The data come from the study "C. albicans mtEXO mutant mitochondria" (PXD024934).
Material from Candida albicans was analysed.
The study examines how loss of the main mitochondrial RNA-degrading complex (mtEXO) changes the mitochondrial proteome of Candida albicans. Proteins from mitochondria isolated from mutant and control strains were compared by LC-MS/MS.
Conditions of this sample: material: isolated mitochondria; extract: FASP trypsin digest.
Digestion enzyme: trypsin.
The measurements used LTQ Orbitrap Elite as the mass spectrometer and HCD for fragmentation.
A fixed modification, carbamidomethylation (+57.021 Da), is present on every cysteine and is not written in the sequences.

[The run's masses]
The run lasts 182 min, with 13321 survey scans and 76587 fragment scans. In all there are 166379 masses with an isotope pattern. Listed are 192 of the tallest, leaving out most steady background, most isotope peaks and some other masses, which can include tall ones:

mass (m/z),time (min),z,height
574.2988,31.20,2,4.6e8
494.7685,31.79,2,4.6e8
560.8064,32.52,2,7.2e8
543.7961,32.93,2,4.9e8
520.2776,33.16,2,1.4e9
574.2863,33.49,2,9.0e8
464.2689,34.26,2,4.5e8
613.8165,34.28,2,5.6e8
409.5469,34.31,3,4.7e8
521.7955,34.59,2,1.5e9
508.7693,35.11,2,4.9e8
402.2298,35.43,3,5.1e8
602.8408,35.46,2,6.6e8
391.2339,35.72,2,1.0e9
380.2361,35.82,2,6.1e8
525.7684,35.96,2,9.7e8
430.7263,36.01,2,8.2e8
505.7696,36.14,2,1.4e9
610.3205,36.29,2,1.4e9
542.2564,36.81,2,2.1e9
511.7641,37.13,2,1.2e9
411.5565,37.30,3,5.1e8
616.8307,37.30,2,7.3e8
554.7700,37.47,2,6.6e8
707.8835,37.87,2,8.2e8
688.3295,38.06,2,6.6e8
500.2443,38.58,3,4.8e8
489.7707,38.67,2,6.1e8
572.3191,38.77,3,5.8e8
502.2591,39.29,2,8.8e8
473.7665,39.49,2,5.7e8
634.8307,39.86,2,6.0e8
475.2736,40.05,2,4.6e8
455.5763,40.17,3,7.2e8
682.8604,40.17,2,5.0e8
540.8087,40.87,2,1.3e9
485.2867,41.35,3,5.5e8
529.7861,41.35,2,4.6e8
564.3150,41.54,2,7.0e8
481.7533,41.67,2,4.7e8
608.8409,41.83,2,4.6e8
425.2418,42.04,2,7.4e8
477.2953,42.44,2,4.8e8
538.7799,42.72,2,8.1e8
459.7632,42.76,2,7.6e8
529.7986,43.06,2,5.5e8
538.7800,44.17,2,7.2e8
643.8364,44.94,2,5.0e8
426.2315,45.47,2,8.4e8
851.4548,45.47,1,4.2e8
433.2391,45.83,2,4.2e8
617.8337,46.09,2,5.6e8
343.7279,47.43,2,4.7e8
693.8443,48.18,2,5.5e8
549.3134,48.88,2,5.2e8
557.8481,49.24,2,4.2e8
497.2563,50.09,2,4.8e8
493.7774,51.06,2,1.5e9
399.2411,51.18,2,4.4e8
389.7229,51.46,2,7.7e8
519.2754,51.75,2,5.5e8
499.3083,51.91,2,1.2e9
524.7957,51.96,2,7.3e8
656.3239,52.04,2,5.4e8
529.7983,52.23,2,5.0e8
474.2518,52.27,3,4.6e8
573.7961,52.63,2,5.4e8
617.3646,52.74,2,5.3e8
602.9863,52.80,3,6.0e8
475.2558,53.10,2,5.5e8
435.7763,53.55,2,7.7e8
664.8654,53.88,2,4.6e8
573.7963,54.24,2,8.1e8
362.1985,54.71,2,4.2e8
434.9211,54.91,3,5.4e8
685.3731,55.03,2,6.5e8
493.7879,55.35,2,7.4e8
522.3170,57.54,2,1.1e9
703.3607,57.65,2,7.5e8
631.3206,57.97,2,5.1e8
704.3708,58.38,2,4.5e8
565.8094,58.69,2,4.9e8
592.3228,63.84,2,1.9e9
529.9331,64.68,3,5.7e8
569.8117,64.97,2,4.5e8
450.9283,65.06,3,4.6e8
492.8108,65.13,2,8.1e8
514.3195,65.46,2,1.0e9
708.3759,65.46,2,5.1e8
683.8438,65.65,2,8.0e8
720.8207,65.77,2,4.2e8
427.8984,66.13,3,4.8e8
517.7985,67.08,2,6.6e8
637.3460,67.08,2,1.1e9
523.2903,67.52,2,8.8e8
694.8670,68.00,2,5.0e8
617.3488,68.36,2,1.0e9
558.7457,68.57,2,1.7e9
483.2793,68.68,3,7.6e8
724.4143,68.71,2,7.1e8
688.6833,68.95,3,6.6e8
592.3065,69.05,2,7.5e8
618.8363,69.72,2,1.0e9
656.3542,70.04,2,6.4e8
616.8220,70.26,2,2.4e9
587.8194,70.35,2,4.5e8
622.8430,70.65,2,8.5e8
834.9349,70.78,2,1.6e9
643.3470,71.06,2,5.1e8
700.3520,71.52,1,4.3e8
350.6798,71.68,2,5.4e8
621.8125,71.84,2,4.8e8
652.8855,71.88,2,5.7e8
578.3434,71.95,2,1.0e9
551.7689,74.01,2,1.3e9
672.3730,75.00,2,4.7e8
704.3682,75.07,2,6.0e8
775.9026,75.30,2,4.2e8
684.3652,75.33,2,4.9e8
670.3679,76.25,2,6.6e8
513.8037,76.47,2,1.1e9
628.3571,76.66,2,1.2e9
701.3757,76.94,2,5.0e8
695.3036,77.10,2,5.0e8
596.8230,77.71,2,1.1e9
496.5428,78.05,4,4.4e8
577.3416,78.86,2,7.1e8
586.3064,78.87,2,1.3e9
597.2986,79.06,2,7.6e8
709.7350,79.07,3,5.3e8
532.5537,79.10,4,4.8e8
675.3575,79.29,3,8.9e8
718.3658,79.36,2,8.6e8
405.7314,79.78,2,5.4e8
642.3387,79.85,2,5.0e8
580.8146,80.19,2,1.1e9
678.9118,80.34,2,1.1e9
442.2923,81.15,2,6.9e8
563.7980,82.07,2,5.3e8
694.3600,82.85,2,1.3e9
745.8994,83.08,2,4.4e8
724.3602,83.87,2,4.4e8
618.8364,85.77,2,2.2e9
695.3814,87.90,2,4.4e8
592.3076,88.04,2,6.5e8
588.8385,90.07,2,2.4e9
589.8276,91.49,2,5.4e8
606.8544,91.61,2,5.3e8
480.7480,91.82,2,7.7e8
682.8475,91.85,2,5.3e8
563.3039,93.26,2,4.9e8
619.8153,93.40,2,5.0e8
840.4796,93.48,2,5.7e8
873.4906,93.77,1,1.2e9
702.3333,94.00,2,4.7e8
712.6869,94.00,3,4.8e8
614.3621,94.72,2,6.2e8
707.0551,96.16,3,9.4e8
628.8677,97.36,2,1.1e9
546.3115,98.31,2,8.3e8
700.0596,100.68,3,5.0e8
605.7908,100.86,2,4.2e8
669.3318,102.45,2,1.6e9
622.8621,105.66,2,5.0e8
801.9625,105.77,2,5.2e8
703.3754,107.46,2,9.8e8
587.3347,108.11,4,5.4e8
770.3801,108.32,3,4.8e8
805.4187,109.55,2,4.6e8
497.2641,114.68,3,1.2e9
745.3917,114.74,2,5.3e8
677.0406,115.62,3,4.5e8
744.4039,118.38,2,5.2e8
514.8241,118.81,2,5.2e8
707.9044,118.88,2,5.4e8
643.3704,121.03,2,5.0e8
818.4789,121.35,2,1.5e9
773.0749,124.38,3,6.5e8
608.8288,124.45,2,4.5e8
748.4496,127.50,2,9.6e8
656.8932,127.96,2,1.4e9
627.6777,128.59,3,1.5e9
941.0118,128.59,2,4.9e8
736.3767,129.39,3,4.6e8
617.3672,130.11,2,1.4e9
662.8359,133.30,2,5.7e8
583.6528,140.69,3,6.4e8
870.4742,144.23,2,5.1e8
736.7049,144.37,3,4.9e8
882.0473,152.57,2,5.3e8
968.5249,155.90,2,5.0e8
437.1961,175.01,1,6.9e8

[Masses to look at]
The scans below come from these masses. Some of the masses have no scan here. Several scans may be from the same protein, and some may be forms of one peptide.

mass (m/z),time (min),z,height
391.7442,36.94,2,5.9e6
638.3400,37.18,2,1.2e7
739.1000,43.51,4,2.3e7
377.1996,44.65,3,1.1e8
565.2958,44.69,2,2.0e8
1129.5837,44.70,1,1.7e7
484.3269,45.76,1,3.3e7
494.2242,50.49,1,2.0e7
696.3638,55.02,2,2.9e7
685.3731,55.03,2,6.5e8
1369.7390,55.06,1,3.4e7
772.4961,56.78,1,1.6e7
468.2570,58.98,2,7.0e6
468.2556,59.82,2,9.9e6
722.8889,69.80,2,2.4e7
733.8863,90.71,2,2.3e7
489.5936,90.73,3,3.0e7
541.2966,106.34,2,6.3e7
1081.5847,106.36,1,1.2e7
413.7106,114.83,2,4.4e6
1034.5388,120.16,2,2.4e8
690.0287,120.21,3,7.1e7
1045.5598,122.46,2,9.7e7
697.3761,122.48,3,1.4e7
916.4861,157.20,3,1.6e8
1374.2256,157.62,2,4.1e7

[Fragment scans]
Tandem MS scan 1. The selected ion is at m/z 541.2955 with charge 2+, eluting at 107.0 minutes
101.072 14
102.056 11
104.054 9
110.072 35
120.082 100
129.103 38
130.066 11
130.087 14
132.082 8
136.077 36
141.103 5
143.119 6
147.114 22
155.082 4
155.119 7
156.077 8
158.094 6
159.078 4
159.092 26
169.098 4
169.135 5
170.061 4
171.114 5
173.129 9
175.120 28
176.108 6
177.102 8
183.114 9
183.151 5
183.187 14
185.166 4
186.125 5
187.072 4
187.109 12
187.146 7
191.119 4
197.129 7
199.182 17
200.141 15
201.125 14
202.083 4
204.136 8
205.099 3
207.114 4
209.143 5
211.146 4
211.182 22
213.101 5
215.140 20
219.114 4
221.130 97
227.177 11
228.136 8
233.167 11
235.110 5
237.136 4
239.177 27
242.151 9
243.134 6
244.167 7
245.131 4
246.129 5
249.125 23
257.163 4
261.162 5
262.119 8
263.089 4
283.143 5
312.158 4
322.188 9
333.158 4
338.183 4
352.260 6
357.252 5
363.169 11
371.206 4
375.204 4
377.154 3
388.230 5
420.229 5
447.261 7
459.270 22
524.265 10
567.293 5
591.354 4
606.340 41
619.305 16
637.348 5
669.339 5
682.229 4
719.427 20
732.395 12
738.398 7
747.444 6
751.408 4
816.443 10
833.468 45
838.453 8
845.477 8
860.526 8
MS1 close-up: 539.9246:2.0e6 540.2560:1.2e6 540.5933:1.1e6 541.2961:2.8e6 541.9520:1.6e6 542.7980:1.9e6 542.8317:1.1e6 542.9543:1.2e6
Matches:
#1 TFNLFANVR [high]
Explained peaks:
immonium F	120.082
y1-NH3	158.094
y1	175.120
a2	221.130
b2	249.125
y2-NH3	257.163
internal FAN	333.158
b3	363.169
y3-NH3	371.206
internal FNL	375.204
y3	388.230
y4	459.270
y5	606.340
y6	719.427
y7-NH3	816.443
y7	833.468

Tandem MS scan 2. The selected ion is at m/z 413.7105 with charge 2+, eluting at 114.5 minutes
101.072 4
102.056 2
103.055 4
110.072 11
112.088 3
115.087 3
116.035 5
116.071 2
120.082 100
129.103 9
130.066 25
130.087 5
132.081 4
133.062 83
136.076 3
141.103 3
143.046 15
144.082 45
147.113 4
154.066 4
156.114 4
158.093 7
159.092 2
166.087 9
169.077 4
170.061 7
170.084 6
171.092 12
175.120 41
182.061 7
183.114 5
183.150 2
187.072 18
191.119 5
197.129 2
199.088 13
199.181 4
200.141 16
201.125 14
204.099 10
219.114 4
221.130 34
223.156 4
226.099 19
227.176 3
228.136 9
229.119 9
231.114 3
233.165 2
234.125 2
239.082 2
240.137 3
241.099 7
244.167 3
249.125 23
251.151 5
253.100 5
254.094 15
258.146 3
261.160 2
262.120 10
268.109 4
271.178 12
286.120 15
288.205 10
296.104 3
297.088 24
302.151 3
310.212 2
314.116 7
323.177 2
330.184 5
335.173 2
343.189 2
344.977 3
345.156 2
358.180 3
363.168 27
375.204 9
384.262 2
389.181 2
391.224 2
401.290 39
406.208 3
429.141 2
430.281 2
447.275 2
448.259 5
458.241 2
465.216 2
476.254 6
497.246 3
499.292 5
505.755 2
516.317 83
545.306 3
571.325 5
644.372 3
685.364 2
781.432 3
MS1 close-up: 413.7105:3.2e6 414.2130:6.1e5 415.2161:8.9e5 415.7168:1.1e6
Against scan 1, the neutral mass is about 255.17 Da lighter. Recurring here: that scan's b2 and b3. Shifted by that mass: that scan's y3 to 133.062 (y1 here), y4 to 204.099 (y2 here).
Matches:
#1 TFNLFAN [fairly high]
Explained peaks:
y1-NH3	116.035
immonium F	120.082
y1	133.062
y2-NH3	187.072
y2	204.099
a2	221.130
b2-H2O	231.114
b2	249.125
a3	335.173
b3-H2O	345.156
b3	363.168
internal FNL	375.204
a4	448.259
b4-H2O	458.241
b4	476.254

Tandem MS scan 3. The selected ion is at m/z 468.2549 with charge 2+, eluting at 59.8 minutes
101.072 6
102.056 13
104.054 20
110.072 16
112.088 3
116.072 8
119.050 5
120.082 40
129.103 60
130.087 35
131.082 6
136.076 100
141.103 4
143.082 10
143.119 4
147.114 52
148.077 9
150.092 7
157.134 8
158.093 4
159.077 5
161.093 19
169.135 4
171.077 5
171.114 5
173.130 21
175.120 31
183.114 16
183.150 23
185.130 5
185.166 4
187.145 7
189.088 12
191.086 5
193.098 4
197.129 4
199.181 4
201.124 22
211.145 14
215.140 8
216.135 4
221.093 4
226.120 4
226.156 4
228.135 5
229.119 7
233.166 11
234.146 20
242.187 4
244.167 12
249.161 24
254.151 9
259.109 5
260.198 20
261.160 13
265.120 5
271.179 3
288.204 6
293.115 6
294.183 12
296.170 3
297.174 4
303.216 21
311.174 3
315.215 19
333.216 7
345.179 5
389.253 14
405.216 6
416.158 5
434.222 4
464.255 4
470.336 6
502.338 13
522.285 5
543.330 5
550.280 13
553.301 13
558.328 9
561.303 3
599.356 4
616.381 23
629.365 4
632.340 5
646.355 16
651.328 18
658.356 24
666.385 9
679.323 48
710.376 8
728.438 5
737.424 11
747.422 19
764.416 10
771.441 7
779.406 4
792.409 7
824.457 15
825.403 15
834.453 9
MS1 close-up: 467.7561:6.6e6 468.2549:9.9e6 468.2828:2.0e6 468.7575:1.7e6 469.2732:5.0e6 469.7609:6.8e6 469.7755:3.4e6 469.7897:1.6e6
Matches:
#1 TSMNLTLR [high]
Explained peaks:
immonium M	104.054
immonium R-NH3	112.088
y1-NH3	158.093
a2	161.093
b2-H2O	171.077
y1	175.120
b2	189.088
y2-NH3	271.179
y2	288.204
y3	389.253
b4-H2O	416.158
y4	502.338
y5-NH3	599.356
y5	616.381
y6	747.422
y7	834.453

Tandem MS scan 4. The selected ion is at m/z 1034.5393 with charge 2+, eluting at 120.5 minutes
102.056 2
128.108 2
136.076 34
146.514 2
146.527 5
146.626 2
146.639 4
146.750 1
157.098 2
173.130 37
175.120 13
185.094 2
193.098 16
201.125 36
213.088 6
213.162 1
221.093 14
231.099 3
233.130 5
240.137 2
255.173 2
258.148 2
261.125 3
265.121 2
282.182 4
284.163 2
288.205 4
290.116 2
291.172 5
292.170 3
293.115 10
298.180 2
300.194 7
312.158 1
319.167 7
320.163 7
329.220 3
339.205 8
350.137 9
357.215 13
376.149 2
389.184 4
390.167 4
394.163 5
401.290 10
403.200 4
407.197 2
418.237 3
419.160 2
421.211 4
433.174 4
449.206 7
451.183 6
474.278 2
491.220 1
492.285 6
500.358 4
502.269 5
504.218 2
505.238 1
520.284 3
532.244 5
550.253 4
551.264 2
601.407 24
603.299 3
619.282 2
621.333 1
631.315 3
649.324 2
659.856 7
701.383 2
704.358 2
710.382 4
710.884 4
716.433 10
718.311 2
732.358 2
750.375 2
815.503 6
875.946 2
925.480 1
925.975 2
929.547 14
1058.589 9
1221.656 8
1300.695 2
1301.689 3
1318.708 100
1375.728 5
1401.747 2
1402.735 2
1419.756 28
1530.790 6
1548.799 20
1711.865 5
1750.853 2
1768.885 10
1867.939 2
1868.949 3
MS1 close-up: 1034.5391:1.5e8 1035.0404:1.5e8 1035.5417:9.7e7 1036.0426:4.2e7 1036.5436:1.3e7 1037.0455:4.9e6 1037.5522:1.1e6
Matches:
#1 SIVGYETPYENVDTVLIR [high]
Explained peaks:
immonium E	102.056
immonium Y	136.076
internal VG	157.098
a2	173.130
y1	175.120
internal GY-CO	193.098
b2	201.125
internal ET-H2O	213.088
internal IV	213.162
internal GY	221.093
internal ET	231.099
internal PY-CO	233.130
internal PY	261.125
internal YE-CO	265.121
b3-H2O	282.182
y2	288.205
internal YE	293.115
b3	300.194
internal VGY	320.163
a4	329.220
b4-H2O	339.205
internal GYE	350.137
b4	357.215
internal YET-H2O	376.149
internal PYE	390.167
internal YET	394.163
y3	401.290
internal VGYE	449.206
internal GYET	451.183
internal YETP	491.220
a5	492.285
y4	500.358
b5-H2O	502.269
b5	520.284
y5	601.407
b6-H2O	631.315
b6	649.324
y11++	659.856
y12-H2O++	701.383
y12++	710.382
y12++ isotope	710.884
y6	716.433
internal PYENVD	718.311
b7-H2O	732.358
b7	750.375
y7	815.503
y15-H2O++	875.946
y16-H2O++	925.480
y16-NH3++	925.975
y8	929.547
y9	1058.589
y10	1221.656
y11-H2O	1300.695
y11-NH3	1301.689
y11	1318.708
y12-H2O	1401.747
y12-NH3	1402.735
y12	1419.756
y13-H2O	1530.790
y13	1548.799
y14	1711.865
y15	1768.885
y16	1867.939
y16 isotope	1868.949

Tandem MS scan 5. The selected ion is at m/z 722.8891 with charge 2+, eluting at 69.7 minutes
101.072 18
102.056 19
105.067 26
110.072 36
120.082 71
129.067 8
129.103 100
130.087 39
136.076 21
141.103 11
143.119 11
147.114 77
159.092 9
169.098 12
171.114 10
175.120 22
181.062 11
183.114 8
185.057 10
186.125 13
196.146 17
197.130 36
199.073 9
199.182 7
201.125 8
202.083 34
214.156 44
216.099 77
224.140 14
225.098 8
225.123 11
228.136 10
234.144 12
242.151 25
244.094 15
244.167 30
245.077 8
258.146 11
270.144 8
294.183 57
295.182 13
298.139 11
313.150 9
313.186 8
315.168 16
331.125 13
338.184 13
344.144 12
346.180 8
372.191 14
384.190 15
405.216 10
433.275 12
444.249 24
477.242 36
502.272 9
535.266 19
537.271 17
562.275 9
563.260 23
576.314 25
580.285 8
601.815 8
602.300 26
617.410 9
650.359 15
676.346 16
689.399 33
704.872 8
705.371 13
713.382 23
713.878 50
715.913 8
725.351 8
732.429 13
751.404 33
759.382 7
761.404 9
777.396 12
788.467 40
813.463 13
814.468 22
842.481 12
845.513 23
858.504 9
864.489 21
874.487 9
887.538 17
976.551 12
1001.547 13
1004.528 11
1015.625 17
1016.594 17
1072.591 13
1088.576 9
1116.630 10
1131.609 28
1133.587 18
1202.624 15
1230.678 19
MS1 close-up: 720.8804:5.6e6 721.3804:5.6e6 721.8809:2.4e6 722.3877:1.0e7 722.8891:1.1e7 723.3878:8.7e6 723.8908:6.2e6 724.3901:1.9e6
Matches: no confident match

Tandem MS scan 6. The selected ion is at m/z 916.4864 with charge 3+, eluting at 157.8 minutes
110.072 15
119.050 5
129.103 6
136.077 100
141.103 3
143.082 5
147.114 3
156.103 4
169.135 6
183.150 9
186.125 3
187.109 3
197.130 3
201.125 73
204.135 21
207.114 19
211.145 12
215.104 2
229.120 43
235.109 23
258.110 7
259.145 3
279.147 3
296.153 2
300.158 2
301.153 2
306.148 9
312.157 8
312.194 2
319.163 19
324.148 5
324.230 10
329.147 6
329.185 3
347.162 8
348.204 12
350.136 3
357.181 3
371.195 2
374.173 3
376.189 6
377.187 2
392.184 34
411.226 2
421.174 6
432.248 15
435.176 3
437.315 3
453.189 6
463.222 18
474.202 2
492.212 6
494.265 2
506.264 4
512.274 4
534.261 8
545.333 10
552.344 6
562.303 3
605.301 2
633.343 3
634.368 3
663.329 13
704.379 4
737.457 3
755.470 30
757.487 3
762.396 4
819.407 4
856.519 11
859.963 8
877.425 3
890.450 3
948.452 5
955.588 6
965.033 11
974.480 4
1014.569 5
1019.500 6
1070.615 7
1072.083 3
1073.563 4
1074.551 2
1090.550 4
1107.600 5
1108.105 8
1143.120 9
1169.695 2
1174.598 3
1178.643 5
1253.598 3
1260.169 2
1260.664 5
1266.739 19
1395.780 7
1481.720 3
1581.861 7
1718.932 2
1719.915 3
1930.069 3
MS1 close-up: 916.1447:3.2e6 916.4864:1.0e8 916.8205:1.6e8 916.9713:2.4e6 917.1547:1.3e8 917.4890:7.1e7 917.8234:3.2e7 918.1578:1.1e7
Matches:
#1 DIYAAADVPIHWEPVDVTPLLIDGK [high]
Explained peaks:
immonium H	110.072
y1-H2O	129.103
immonium Y	136.077
internal AA	143.082
y1	147.114
internal VP-CO	169.135
internal PI-CO	183.150
y2-H2O	186.125
y2-NH3	187.109
internal VP	197.130
a2	201.125
y2	204.135
internal YA-CO	207.114
internal PI	211.145
internal DV	215.104
b2	229.120
internal YA	235.109
internal AAD	258.110
internal HW-CO	296.153
y3-H2O	301.153
internal YAA	306.148
internal DVP	312.157
internal TPL	312.194
y3	319.163
internal HW	324.148
internal PLL	324.230
internal AAAD	329.147
internal PIH	348.204
internal AADV	357.181
b3-H2O	374.173
internal YAAA	377.187
b3	392.184
internal PVDV	411.226
y4	432.248
internal PLLI	437.315
internal HWE	453.189
b4	463.222
a5	506.264
internal PVDVT	512.274
b5	534.261
y5	545.333
internal PLLID	552.344
b6	605.301
internal PIHWE	663.329
y7-H2O	737.457
y7	755.470
y8	856.519
y15++	859.963
y9	955.588
y17++	965.033
y18++	1014.569
y10	1070.615
y19++	1072.083
y20++	1107.600
y20++ isotope	1108.105
y21++	1143.120
y11	1169.695
y22++	1178.643
y23++	1260.169
y23++ isotope	1260.664
y12	1266.739
y13	1395.780
b13	1481.720
y14	1581.861
y15	1718.932

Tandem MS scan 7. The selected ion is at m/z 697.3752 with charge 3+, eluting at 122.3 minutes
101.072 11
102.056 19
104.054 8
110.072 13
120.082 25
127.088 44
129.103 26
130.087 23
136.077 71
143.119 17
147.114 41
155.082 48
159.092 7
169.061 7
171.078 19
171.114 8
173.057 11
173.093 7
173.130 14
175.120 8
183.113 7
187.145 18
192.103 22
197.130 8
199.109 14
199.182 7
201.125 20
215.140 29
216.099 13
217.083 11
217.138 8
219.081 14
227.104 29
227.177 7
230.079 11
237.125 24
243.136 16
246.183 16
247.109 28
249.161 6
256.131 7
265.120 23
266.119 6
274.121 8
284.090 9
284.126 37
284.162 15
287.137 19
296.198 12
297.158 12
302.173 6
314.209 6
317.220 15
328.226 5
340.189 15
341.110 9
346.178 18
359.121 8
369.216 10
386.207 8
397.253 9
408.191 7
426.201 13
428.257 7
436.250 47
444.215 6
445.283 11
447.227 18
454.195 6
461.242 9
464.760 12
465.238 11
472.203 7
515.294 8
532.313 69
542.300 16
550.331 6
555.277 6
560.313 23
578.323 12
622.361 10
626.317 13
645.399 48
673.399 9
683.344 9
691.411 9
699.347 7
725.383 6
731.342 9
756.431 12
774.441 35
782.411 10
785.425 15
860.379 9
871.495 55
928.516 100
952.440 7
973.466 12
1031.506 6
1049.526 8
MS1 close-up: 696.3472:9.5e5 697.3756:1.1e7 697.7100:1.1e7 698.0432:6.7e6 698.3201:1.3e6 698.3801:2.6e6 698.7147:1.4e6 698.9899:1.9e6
Matches:
#1 YTVTLIEGDGIGPEISQAVK [high]
Explained peaks:
immonium Q	101.072
immonium E	102.056
internal GP-CO	127.088
y1-H2O	129.103
y1-NH3	130.087
immonium Y	136.077
internal GI-CO	143.119
y1	147.114
internal GP	155.082
internal GI	171.114
internal GD	173.057
internal TV-CO	173.130
internal TV-H2O	183.113
internal TL-CO	187.145
internal TL-H2O	197.130
internal PE-CO	199.109
internal LI-CO	199.182
internal TV	201.125
internal TL	215.140
internal SQ	216.099
internal PE	227.104
internal LI	227.177
internal GDG	230.079
a2	237.125
internal IE	243.136
y2	246.183
b2-H2O	247.109
b2	265.120
internal GPE	284.126
internal TVT-H2O	284.162
internal SQA	287.137
internal VTL-H2O	296.198
internal TVT	302.173
internal VTL	314.209
y3	317.220
internal TLI	328.226
internal PEI	340.189
b3-H2O	346.178
internal EGDG	359.121
internal SQAV	386.207
y4-NH3	428.257
y8++	436.250
y4	445.283
b4-H2O	447.227
y9++	464.760
b4	465.238
y5	532.313
a5	550.331
b5-H2O	560.313
b5	578.323
internal PEISQA	626.317
y6	645.399
b6-H2O	673.399
b6	691.411
y7-H2O	756.431
y7	774.441
y8	871.495
y9	928.516
b10-H2O	1031.506
b10	1049.526

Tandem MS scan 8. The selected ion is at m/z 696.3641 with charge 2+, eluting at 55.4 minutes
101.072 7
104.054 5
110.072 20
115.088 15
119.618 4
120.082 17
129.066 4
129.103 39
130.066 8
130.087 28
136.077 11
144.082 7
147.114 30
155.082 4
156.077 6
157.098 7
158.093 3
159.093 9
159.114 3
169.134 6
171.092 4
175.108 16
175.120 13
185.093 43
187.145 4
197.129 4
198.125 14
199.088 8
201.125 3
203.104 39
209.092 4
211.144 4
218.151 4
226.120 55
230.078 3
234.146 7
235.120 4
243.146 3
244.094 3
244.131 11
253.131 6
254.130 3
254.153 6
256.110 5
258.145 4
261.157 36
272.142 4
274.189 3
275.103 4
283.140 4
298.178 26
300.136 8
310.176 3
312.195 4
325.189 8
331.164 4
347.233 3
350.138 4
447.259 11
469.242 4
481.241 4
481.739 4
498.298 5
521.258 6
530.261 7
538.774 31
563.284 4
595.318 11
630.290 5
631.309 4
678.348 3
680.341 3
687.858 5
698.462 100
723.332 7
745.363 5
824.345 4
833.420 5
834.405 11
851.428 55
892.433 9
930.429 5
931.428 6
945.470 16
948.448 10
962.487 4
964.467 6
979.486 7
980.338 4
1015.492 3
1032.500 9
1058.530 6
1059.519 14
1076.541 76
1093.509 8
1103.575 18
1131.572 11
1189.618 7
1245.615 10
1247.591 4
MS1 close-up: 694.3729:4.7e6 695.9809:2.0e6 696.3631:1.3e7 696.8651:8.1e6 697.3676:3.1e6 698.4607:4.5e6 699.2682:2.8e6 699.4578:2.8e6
Matches:
#1 TTLPQPAVDSVNK with a sodium ion in place of a proton (+21.982 Da) (unlocalised) [fairly high]
Explained peaks:
immonium Q	101.072
y1-H2O	129.103
y1-NH3	130.087
y1	147.114
a2	175.108
b2-H2O	185.093
internal PQ-CO	198.125
b2	203.104
internal LP	211.144
internal PQ	226.120
y2-H2O	243.146
y2-NH3	244.131
y2	261.157
b3-H2O	298.178
internal TLP	312.195
y4	447.259
y9-H2O++	481.241
y9-NH3++	481.739
y10-NH3++	530.261
y10++	538.774
y11++	595.318
internal PQPAVD[+21.9819]	630.290
y8-H2O	833.420
y8-NH3	834.405
y8	851.428
b9	945.470
y9	979.486
b10	1032.500
y10-H2O	1058.530
y10-NH3	1059.519
y10	1076.541
a11	1103.575
b11	1131.572
y11	1189.618
b12	1245.615

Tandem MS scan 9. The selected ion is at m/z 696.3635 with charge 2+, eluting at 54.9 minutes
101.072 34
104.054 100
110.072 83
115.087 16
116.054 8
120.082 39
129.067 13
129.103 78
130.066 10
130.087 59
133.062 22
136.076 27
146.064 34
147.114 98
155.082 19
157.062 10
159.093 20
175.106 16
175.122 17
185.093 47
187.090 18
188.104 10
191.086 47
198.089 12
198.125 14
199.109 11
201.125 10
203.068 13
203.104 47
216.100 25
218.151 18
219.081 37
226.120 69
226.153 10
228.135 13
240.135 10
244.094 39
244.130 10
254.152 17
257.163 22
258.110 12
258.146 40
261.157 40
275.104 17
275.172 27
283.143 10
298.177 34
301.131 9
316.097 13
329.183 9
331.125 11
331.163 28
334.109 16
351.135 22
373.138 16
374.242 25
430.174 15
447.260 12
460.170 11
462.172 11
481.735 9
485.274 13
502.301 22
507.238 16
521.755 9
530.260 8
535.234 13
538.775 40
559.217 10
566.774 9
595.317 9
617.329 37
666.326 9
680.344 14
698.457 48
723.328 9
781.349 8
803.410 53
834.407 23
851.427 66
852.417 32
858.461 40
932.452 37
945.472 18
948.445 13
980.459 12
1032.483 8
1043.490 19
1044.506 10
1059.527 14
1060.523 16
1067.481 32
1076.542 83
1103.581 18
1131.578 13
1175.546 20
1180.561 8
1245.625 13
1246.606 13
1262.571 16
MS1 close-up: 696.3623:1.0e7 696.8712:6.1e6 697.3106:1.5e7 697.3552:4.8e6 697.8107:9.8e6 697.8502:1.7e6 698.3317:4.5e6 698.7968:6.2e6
The same precursor as scan 8. The peaks in common include scan 8's b12, y1, y2, y4, y8, y10, y10++ and y11++.
Matches:
#1 TTLPQPAVDSVNK with a sodium ion in place of a proton (+21.982 Da) (unlocalised) [fairly high]
Explained peaks:
immonium Q	101.072
y1-H2O	129.103
y1-NH3	130.087
y1	147.114
a2	175.106
b2-H2O	185.093
b2	203.104
y2-NH3	244.130
y2	261.157
b3-H2O	298.177
y4	447.260
y9-NH3++	481.735
y10-NH3++	530.260
y10++	538.775
y11++	595.317
y8-NH3	834.407
y8	851.427
b9	945.472
y10-NH3	1059.527
y10-NH3 isotope	1060.523
y10	1076.542
a11	1103.581
b11	1131.578
b12	1245.625

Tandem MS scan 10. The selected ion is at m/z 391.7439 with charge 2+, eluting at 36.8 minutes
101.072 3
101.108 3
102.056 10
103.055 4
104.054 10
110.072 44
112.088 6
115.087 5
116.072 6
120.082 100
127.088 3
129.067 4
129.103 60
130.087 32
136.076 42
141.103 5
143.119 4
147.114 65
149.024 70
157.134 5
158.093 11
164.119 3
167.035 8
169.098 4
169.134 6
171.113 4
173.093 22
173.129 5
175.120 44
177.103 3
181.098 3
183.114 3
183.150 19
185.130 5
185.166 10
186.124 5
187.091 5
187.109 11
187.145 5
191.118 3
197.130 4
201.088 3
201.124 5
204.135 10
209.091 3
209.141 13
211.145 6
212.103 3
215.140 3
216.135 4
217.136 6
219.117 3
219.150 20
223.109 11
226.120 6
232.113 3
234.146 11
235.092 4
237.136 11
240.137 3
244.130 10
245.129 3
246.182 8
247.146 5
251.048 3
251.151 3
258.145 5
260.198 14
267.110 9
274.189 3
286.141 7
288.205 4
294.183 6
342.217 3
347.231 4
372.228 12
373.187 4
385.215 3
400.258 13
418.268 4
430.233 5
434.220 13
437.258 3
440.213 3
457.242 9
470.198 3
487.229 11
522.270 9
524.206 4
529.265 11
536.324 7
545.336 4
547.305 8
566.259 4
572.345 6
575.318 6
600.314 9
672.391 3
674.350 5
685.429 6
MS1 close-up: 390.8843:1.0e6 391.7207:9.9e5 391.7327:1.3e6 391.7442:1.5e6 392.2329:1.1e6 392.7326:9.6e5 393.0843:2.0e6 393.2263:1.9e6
Matches:
#1 PLATPVGK [high]
Explained peaks:
immonium K	101.108
y1-H2O	129.103
y1-NH3	130.087
y1	147.114
a2	183.150
y2-H2O	186.124
y2-NH3	187.109
y2	204.135
b2	211.145
y4	400.258
y6	572.345
y7	685.429

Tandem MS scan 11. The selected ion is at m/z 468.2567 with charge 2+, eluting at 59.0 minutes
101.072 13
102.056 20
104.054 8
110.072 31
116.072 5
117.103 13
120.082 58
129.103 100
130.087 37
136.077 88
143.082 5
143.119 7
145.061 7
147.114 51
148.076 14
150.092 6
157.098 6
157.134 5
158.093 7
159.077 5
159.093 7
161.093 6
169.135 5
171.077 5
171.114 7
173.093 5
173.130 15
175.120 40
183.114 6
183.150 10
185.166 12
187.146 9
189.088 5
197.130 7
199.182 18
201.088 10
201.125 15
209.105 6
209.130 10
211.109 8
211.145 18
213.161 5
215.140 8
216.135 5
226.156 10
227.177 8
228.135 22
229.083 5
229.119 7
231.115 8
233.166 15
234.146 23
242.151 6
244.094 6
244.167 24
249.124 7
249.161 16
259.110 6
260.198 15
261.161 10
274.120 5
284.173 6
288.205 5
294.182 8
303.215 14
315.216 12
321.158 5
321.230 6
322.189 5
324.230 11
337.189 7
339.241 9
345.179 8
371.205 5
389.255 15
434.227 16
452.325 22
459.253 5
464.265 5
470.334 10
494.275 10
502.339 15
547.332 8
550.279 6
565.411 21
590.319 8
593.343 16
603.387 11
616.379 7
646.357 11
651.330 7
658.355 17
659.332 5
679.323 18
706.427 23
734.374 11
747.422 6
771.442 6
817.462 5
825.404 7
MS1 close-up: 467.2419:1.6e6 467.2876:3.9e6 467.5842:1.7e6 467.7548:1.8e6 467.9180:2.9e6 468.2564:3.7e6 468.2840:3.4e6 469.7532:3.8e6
The same precursor as scan 3. Shared peaks include that scan's b2, y1, y2, y3, y4, y5 and y6.
Matches:
#1 TSMNLTLR [fairly high]
Explained peaks:
immonium M	104.054
y1-NH3	158.093
a2	161.093
b2-H2O	171.077
y1	175.120
b2	189.088
y2	288.205
y3	389.255
p-H2O++	459.253
y4	502.339
y5	616.379
y6	747.422

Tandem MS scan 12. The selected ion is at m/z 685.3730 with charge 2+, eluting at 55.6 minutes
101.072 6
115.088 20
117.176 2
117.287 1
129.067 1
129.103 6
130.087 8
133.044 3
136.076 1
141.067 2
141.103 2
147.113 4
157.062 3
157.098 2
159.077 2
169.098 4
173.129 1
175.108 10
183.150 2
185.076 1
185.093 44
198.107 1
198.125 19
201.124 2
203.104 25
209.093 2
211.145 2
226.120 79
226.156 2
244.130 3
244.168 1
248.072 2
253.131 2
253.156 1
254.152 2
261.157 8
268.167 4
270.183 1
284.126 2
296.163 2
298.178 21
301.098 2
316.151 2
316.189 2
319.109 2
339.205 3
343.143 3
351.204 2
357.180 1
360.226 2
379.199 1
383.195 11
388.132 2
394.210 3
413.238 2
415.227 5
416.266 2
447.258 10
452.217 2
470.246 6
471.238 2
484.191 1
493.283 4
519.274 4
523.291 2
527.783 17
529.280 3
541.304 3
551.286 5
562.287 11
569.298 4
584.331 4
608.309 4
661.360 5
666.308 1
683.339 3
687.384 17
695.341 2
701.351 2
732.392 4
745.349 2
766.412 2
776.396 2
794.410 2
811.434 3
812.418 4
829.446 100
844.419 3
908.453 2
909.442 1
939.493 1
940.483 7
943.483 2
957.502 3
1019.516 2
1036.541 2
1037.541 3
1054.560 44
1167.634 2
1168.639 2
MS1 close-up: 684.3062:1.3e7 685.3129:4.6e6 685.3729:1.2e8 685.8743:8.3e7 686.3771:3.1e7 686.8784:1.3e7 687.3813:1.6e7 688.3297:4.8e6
Against scan 9, this peptide measures about 21.98 Da lighter. Recurring here: scan 9's b2, y1, y2 and y4. Shifted by that mass, divided by the ion's charge: scan 9's y8 to 829.446, y10 to 1054.560, y10++ to 527.783, y11++ to 584.331.
Matches:
#1 TTLPQPAVDSVNK [high]
Explained peaks:
immonium Q	101.072
y1-H2O	129.103
y1-NH3	130.087
internal PA-CO	141.103
y1	147.113
internal PA	169.098
a2	175.108
internal LP-CO	183.150
b2-H2O	185.093
internal PQ-CO	198.125
b2	203.104
internal LP	211.145
internal PQ	226.120
y2-NH3	244.130
y2	261.157
internal PAV	268.167
b3-H2O	298.178
b3	316.189
internal LPQ	339.205
y3	360.226
internal PAVD	383.195
internal PQPA	394.210
b4	413.238
y8++	415.227
y4	447.258
y9-H2O++	470.246
internal PQPAV	493.283
y10-NH3++	519.274
b5-H2O	523.291
y10++	527.783
b5	541.304
y5	562.287
internal PAVDSV	569.298
y11++	584.331
internal PQPAVD	608.309
y6	661.360
y7	732.392
y8-H2O	811.434
y8-NH3	812.418
y8	829.446
y9-H2O	939.493
y9-NH3	940.483
y9	957.502
y10-H2O	1036.541
y10-NH3	1037.541
y10	1054.560
y11	1167.634
y11 isotope	1168.639

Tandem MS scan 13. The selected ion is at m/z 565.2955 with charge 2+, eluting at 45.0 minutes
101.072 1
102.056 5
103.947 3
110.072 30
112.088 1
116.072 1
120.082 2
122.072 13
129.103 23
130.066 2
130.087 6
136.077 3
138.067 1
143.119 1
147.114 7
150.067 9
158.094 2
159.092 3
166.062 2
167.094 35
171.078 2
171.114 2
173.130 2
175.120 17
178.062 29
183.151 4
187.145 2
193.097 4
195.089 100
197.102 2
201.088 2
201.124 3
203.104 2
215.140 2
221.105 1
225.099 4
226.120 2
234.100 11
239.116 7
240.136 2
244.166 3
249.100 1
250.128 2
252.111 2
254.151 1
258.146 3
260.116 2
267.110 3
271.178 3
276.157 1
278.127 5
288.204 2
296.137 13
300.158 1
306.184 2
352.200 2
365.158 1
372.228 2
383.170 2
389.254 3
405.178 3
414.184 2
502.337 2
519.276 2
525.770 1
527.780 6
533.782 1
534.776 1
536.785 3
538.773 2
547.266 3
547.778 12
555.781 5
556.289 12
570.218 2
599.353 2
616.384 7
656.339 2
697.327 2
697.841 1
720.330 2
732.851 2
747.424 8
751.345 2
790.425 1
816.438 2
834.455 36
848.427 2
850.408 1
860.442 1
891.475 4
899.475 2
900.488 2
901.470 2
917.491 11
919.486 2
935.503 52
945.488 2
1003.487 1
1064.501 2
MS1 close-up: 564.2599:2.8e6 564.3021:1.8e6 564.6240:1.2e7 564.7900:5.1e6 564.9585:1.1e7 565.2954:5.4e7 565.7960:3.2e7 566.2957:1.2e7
Relative to scan 11, the neutral mass is about 194.08 Da heavier. Recurring here: that scan's y1, y2, y3, y4, y5 and y6. Shifted by that mass: that scan's b2 to 383.170 (b4 here).
Matches:
#1 GHTSMNLTLR [high]
Explained peaks:
immonium H	110.072
immonium R-NH3	112.088
y1-NH3	158.094
a2	167.094
y1	175.120
internal LT-CO	187.145
b2	195.089
internal LT	215.140
internal HT-H2O	221.105
internal HT	239.116
y2-NH3	271.178
b3-H2O	278.127
y2	288.204
b3	296.137
b4-H2O	365.158
y3-NH3	372.228
b4	383.170
y3	389.254
y4	502.337
y9-H2O++	527.780
y9++	536.785
p-H2O++	556.289
y5-NH3	599.353
y5	616.384
y6	747.424
y7-H2O	816.438
y7	834.455
y8-H2O	917.491
y8	935.503

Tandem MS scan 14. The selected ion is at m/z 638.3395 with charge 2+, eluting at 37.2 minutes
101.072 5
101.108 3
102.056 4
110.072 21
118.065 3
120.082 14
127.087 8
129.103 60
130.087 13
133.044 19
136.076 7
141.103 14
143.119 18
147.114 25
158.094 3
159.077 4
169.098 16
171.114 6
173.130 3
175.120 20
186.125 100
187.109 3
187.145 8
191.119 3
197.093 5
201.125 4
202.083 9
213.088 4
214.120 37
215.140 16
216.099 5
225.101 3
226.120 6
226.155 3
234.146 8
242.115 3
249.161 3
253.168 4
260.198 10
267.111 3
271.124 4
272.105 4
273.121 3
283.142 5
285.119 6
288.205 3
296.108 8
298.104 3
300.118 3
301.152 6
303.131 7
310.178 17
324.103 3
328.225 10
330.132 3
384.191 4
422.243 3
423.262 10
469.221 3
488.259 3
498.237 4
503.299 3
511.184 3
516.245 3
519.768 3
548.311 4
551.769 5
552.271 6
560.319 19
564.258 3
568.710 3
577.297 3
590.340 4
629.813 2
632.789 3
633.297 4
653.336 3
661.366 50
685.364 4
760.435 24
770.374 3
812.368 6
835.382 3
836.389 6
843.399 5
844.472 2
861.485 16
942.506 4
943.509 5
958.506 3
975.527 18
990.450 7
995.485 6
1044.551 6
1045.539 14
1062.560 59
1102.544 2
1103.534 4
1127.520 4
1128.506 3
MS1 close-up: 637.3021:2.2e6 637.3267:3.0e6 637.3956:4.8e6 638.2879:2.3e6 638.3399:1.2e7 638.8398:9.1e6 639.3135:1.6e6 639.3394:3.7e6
Matches:
#1 NVSNTVTGSQIR [high]
Explained peaks:
immonium Q	101.072
y1-NH3	158.094
internal TG	159.077
internal VS-H2O	169.098
internal TV-CO	173.130
y1	175.120
a2	186.125
internal VS	187.109
b2-NH3	197.093
internal TV	201.125
internal SN	202.083
b2	214.120
internal NT	216.099
internal GSQ	273.121
b3-H2O	283.142
internal SNT-H2O	285.119
y2	288.205
b3	301.152
internal SNT	303.131
y8-H2O++	422.243
b5-H2O	498.237
y4	503.299
b5	516.245
y5	560.319
y6	661.366
y7	760.435
y8	861.485
y9-NH3	958.506
y9	975.527
y10-H2O	1044.551
y10-NH3	1045.539
y10	1062.560
Probably co-isolated: GLCGSIHSQVSK, 2+, precursor 636.82. Ions: y1 147.114, b2 171.114, y2 234.146, y5 548.311, y6 685.364, y9 942.506, y10 1102.544

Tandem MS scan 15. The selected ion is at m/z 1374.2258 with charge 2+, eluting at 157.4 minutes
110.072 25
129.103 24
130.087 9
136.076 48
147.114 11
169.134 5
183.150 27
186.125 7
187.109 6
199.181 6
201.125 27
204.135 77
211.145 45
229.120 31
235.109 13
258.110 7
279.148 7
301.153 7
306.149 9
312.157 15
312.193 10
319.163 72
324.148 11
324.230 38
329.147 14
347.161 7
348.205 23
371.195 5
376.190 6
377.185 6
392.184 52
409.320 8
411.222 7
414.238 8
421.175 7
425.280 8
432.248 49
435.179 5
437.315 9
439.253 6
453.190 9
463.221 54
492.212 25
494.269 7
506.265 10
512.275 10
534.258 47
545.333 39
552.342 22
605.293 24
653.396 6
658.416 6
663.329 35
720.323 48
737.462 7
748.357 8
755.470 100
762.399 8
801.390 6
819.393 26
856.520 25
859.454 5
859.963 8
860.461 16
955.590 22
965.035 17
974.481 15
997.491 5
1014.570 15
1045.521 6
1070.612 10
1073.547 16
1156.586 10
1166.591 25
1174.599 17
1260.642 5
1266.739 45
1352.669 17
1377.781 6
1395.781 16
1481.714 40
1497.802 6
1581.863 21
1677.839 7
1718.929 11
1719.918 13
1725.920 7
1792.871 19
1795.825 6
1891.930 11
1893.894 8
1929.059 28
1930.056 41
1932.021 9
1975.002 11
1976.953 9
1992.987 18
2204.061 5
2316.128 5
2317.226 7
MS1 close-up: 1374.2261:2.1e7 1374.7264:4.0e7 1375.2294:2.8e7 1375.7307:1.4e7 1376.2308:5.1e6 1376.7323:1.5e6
The same neutral mass as scan 6, at another charge and at about the same time. The peaks in common include that scan's y10, y12, y13, y14, y15, y15++, y17++ and y18++.
Matches:
#1 DIYAAADVPIHWEPVDVTPLLIDGK [high]
Explained peaks:
immonium H	110.072
y1-H2O	129.103
y1-NH3	130.087
immonium Y	136.076
y1	147.114
internal PI-CO	183.150
y2-H2O	186.125
y2-NH3	187.109
a2	201.125
y2	204.135
internal PI	211.145
b2	229.120
internal YA	235.109
internal AAD	258.110
y3-H2O	301.153
internal YAA	306.149
internal DVP	312.157
internal TPL	312.193
y3	319.163
internal HW	324.148
internal PLL	324.230
internal AAAD	329.147
internal PIH	348.205
internal YAAA	377.185
b3	392.184
y4-H2O	414.238
internal TPLL	425.280
y4	432.248
internal HWE-H2O	435.179
internal PLLI	437.315
internal HWE	453.190
b4	463.221
a5	506.265
internal PVDVT	512.275
b5	534.258
y5	545.333
internal PLLID	552.342
b6	605.293
y6	658.416
internal PIHWE	663.329
b7	720.323
y7-H2O	737.462
y7	755.470
b8-H2O	801.390
b8	819.393
y8	856.520
y15++	859.963
y15++ isotope	860.461
y9	955.590
y17++	965.035
y18++	1014.570
b19++	1045.521
y10	1070.612
b11	1166.591
y12	1266.739
b12	1352.669
y13-H2O	1377.781
y13	1395.781
b13	1481.714
y14	1581.863
b15	1677.839
y15	1718.929
y15 isotope	1719.918
b16	1792.871
b17	1891.930
y17	1929.059
y17 isotope	1930.056
b18	1992.987

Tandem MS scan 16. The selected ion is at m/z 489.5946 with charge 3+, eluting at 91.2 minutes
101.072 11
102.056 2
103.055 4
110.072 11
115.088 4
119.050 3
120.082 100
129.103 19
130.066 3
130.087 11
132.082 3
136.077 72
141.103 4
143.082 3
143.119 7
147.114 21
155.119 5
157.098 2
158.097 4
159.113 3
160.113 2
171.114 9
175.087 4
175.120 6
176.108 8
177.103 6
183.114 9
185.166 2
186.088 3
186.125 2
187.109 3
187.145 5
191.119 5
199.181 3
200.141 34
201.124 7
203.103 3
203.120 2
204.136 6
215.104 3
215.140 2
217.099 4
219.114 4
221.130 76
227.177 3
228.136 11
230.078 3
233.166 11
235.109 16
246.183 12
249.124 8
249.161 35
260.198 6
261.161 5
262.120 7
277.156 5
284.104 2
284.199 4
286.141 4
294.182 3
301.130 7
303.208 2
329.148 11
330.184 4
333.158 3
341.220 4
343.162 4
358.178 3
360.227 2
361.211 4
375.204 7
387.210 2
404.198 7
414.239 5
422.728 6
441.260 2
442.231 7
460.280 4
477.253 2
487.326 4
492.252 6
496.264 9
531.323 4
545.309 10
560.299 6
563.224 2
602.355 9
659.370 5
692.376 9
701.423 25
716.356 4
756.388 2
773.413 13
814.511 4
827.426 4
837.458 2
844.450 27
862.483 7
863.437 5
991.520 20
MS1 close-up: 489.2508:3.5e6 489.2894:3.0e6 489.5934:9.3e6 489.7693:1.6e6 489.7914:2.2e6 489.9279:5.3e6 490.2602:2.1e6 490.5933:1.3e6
Relative to scan 1, this peptide measures about 385.19 Da heavier. Recurring here: scan 1's b2. Moved by the same mass: scan 1's y1 to 560.299 (y4 here), y3 to 773.413 (y6 here), y4 to 844.450 (y7 here), y5 to 991.520 (y8 here).
Matches:
#1 TFNLFANVRPCK [high]
Explained peaks:
immonium F	120.082
y1-H2O	129.103
y1-NH3	130.087
y1	147.114
a2	221.130
b2	249.124
internal FAN	333.158
internal FNL	375.204
y6++	387.210
y3	404.198
y7++	422.728
internal ANVR	441.260
y8++	496.264
y4	560.299
y5	659.370
y6-NH3	756.388
y6	773.413
y7-NH3	827.426
y7	844.450
y8	991.520

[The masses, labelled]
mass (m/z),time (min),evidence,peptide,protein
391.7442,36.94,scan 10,PLATPVGK,IDH2
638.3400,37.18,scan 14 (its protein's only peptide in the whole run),NVSNTVTGSQIR,ARX1 (rests on one peptide)
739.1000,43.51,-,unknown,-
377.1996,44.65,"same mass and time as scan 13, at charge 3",GHTSMNLTLR,IDH2
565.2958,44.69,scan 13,GHTSMNLTLR,IDH2
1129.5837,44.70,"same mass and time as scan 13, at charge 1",GHTSMNLTLR,IDH2
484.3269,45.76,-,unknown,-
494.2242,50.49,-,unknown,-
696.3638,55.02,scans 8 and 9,TTLPQPAVDSVNK + a sodium ion in place of a proton (+21.982 Da) (site open),IDH2
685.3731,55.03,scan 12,TTLPQPAVDSVNK,IDH2
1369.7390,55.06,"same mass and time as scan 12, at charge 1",TTLPQPAVDSVNK,IDH2
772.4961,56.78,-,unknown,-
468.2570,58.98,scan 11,TSMNLTLR,IDH2
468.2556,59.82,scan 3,TSMNLTLR,IDH2
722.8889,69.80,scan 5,unknown,-
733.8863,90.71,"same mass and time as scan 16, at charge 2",TFNLFANVRPCK,IDH2
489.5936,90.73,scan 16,TFNLFANVRPCK,IDH2
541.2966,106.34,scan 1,TFNLFANVR,IDH2
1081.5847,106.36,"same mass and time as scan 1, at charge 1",TFNLFANVR,IDH2
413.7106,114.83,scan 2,TFNLFAN,IDH2
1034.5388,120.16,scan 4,SIVGYETPYENVDTVLIR,IDH2
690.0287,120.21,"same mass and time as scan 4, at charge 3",SIVGYETPYENVDTVLIR,IDH2
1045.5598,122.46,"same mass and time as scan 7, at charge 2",YTVTLIEGDGIGPEISQAVK,IDH2
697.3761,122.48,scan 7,YTVTLIEGDGIGPEISQAVK,IDH2
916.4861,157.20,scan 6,DIYAAADVPIHWEPVDVTPLLIDGK,IDH2
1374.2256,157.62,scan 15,DIYAAADVPIHWEPVDVTPLLIDGK,IDH2

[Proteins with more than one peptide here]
- Scans 1, 2, 3, 4, 6, 7, 8, 9, 10, 11, 12, 13, 15 and 16: 10 peptides of Isocitrate dehydrogenase [NAD] subunit 2, mitochondrial (IDH2, A0A1D8PGS5). These scans cover residues 38-95, 103-120 and 122-151 of its 369 residues.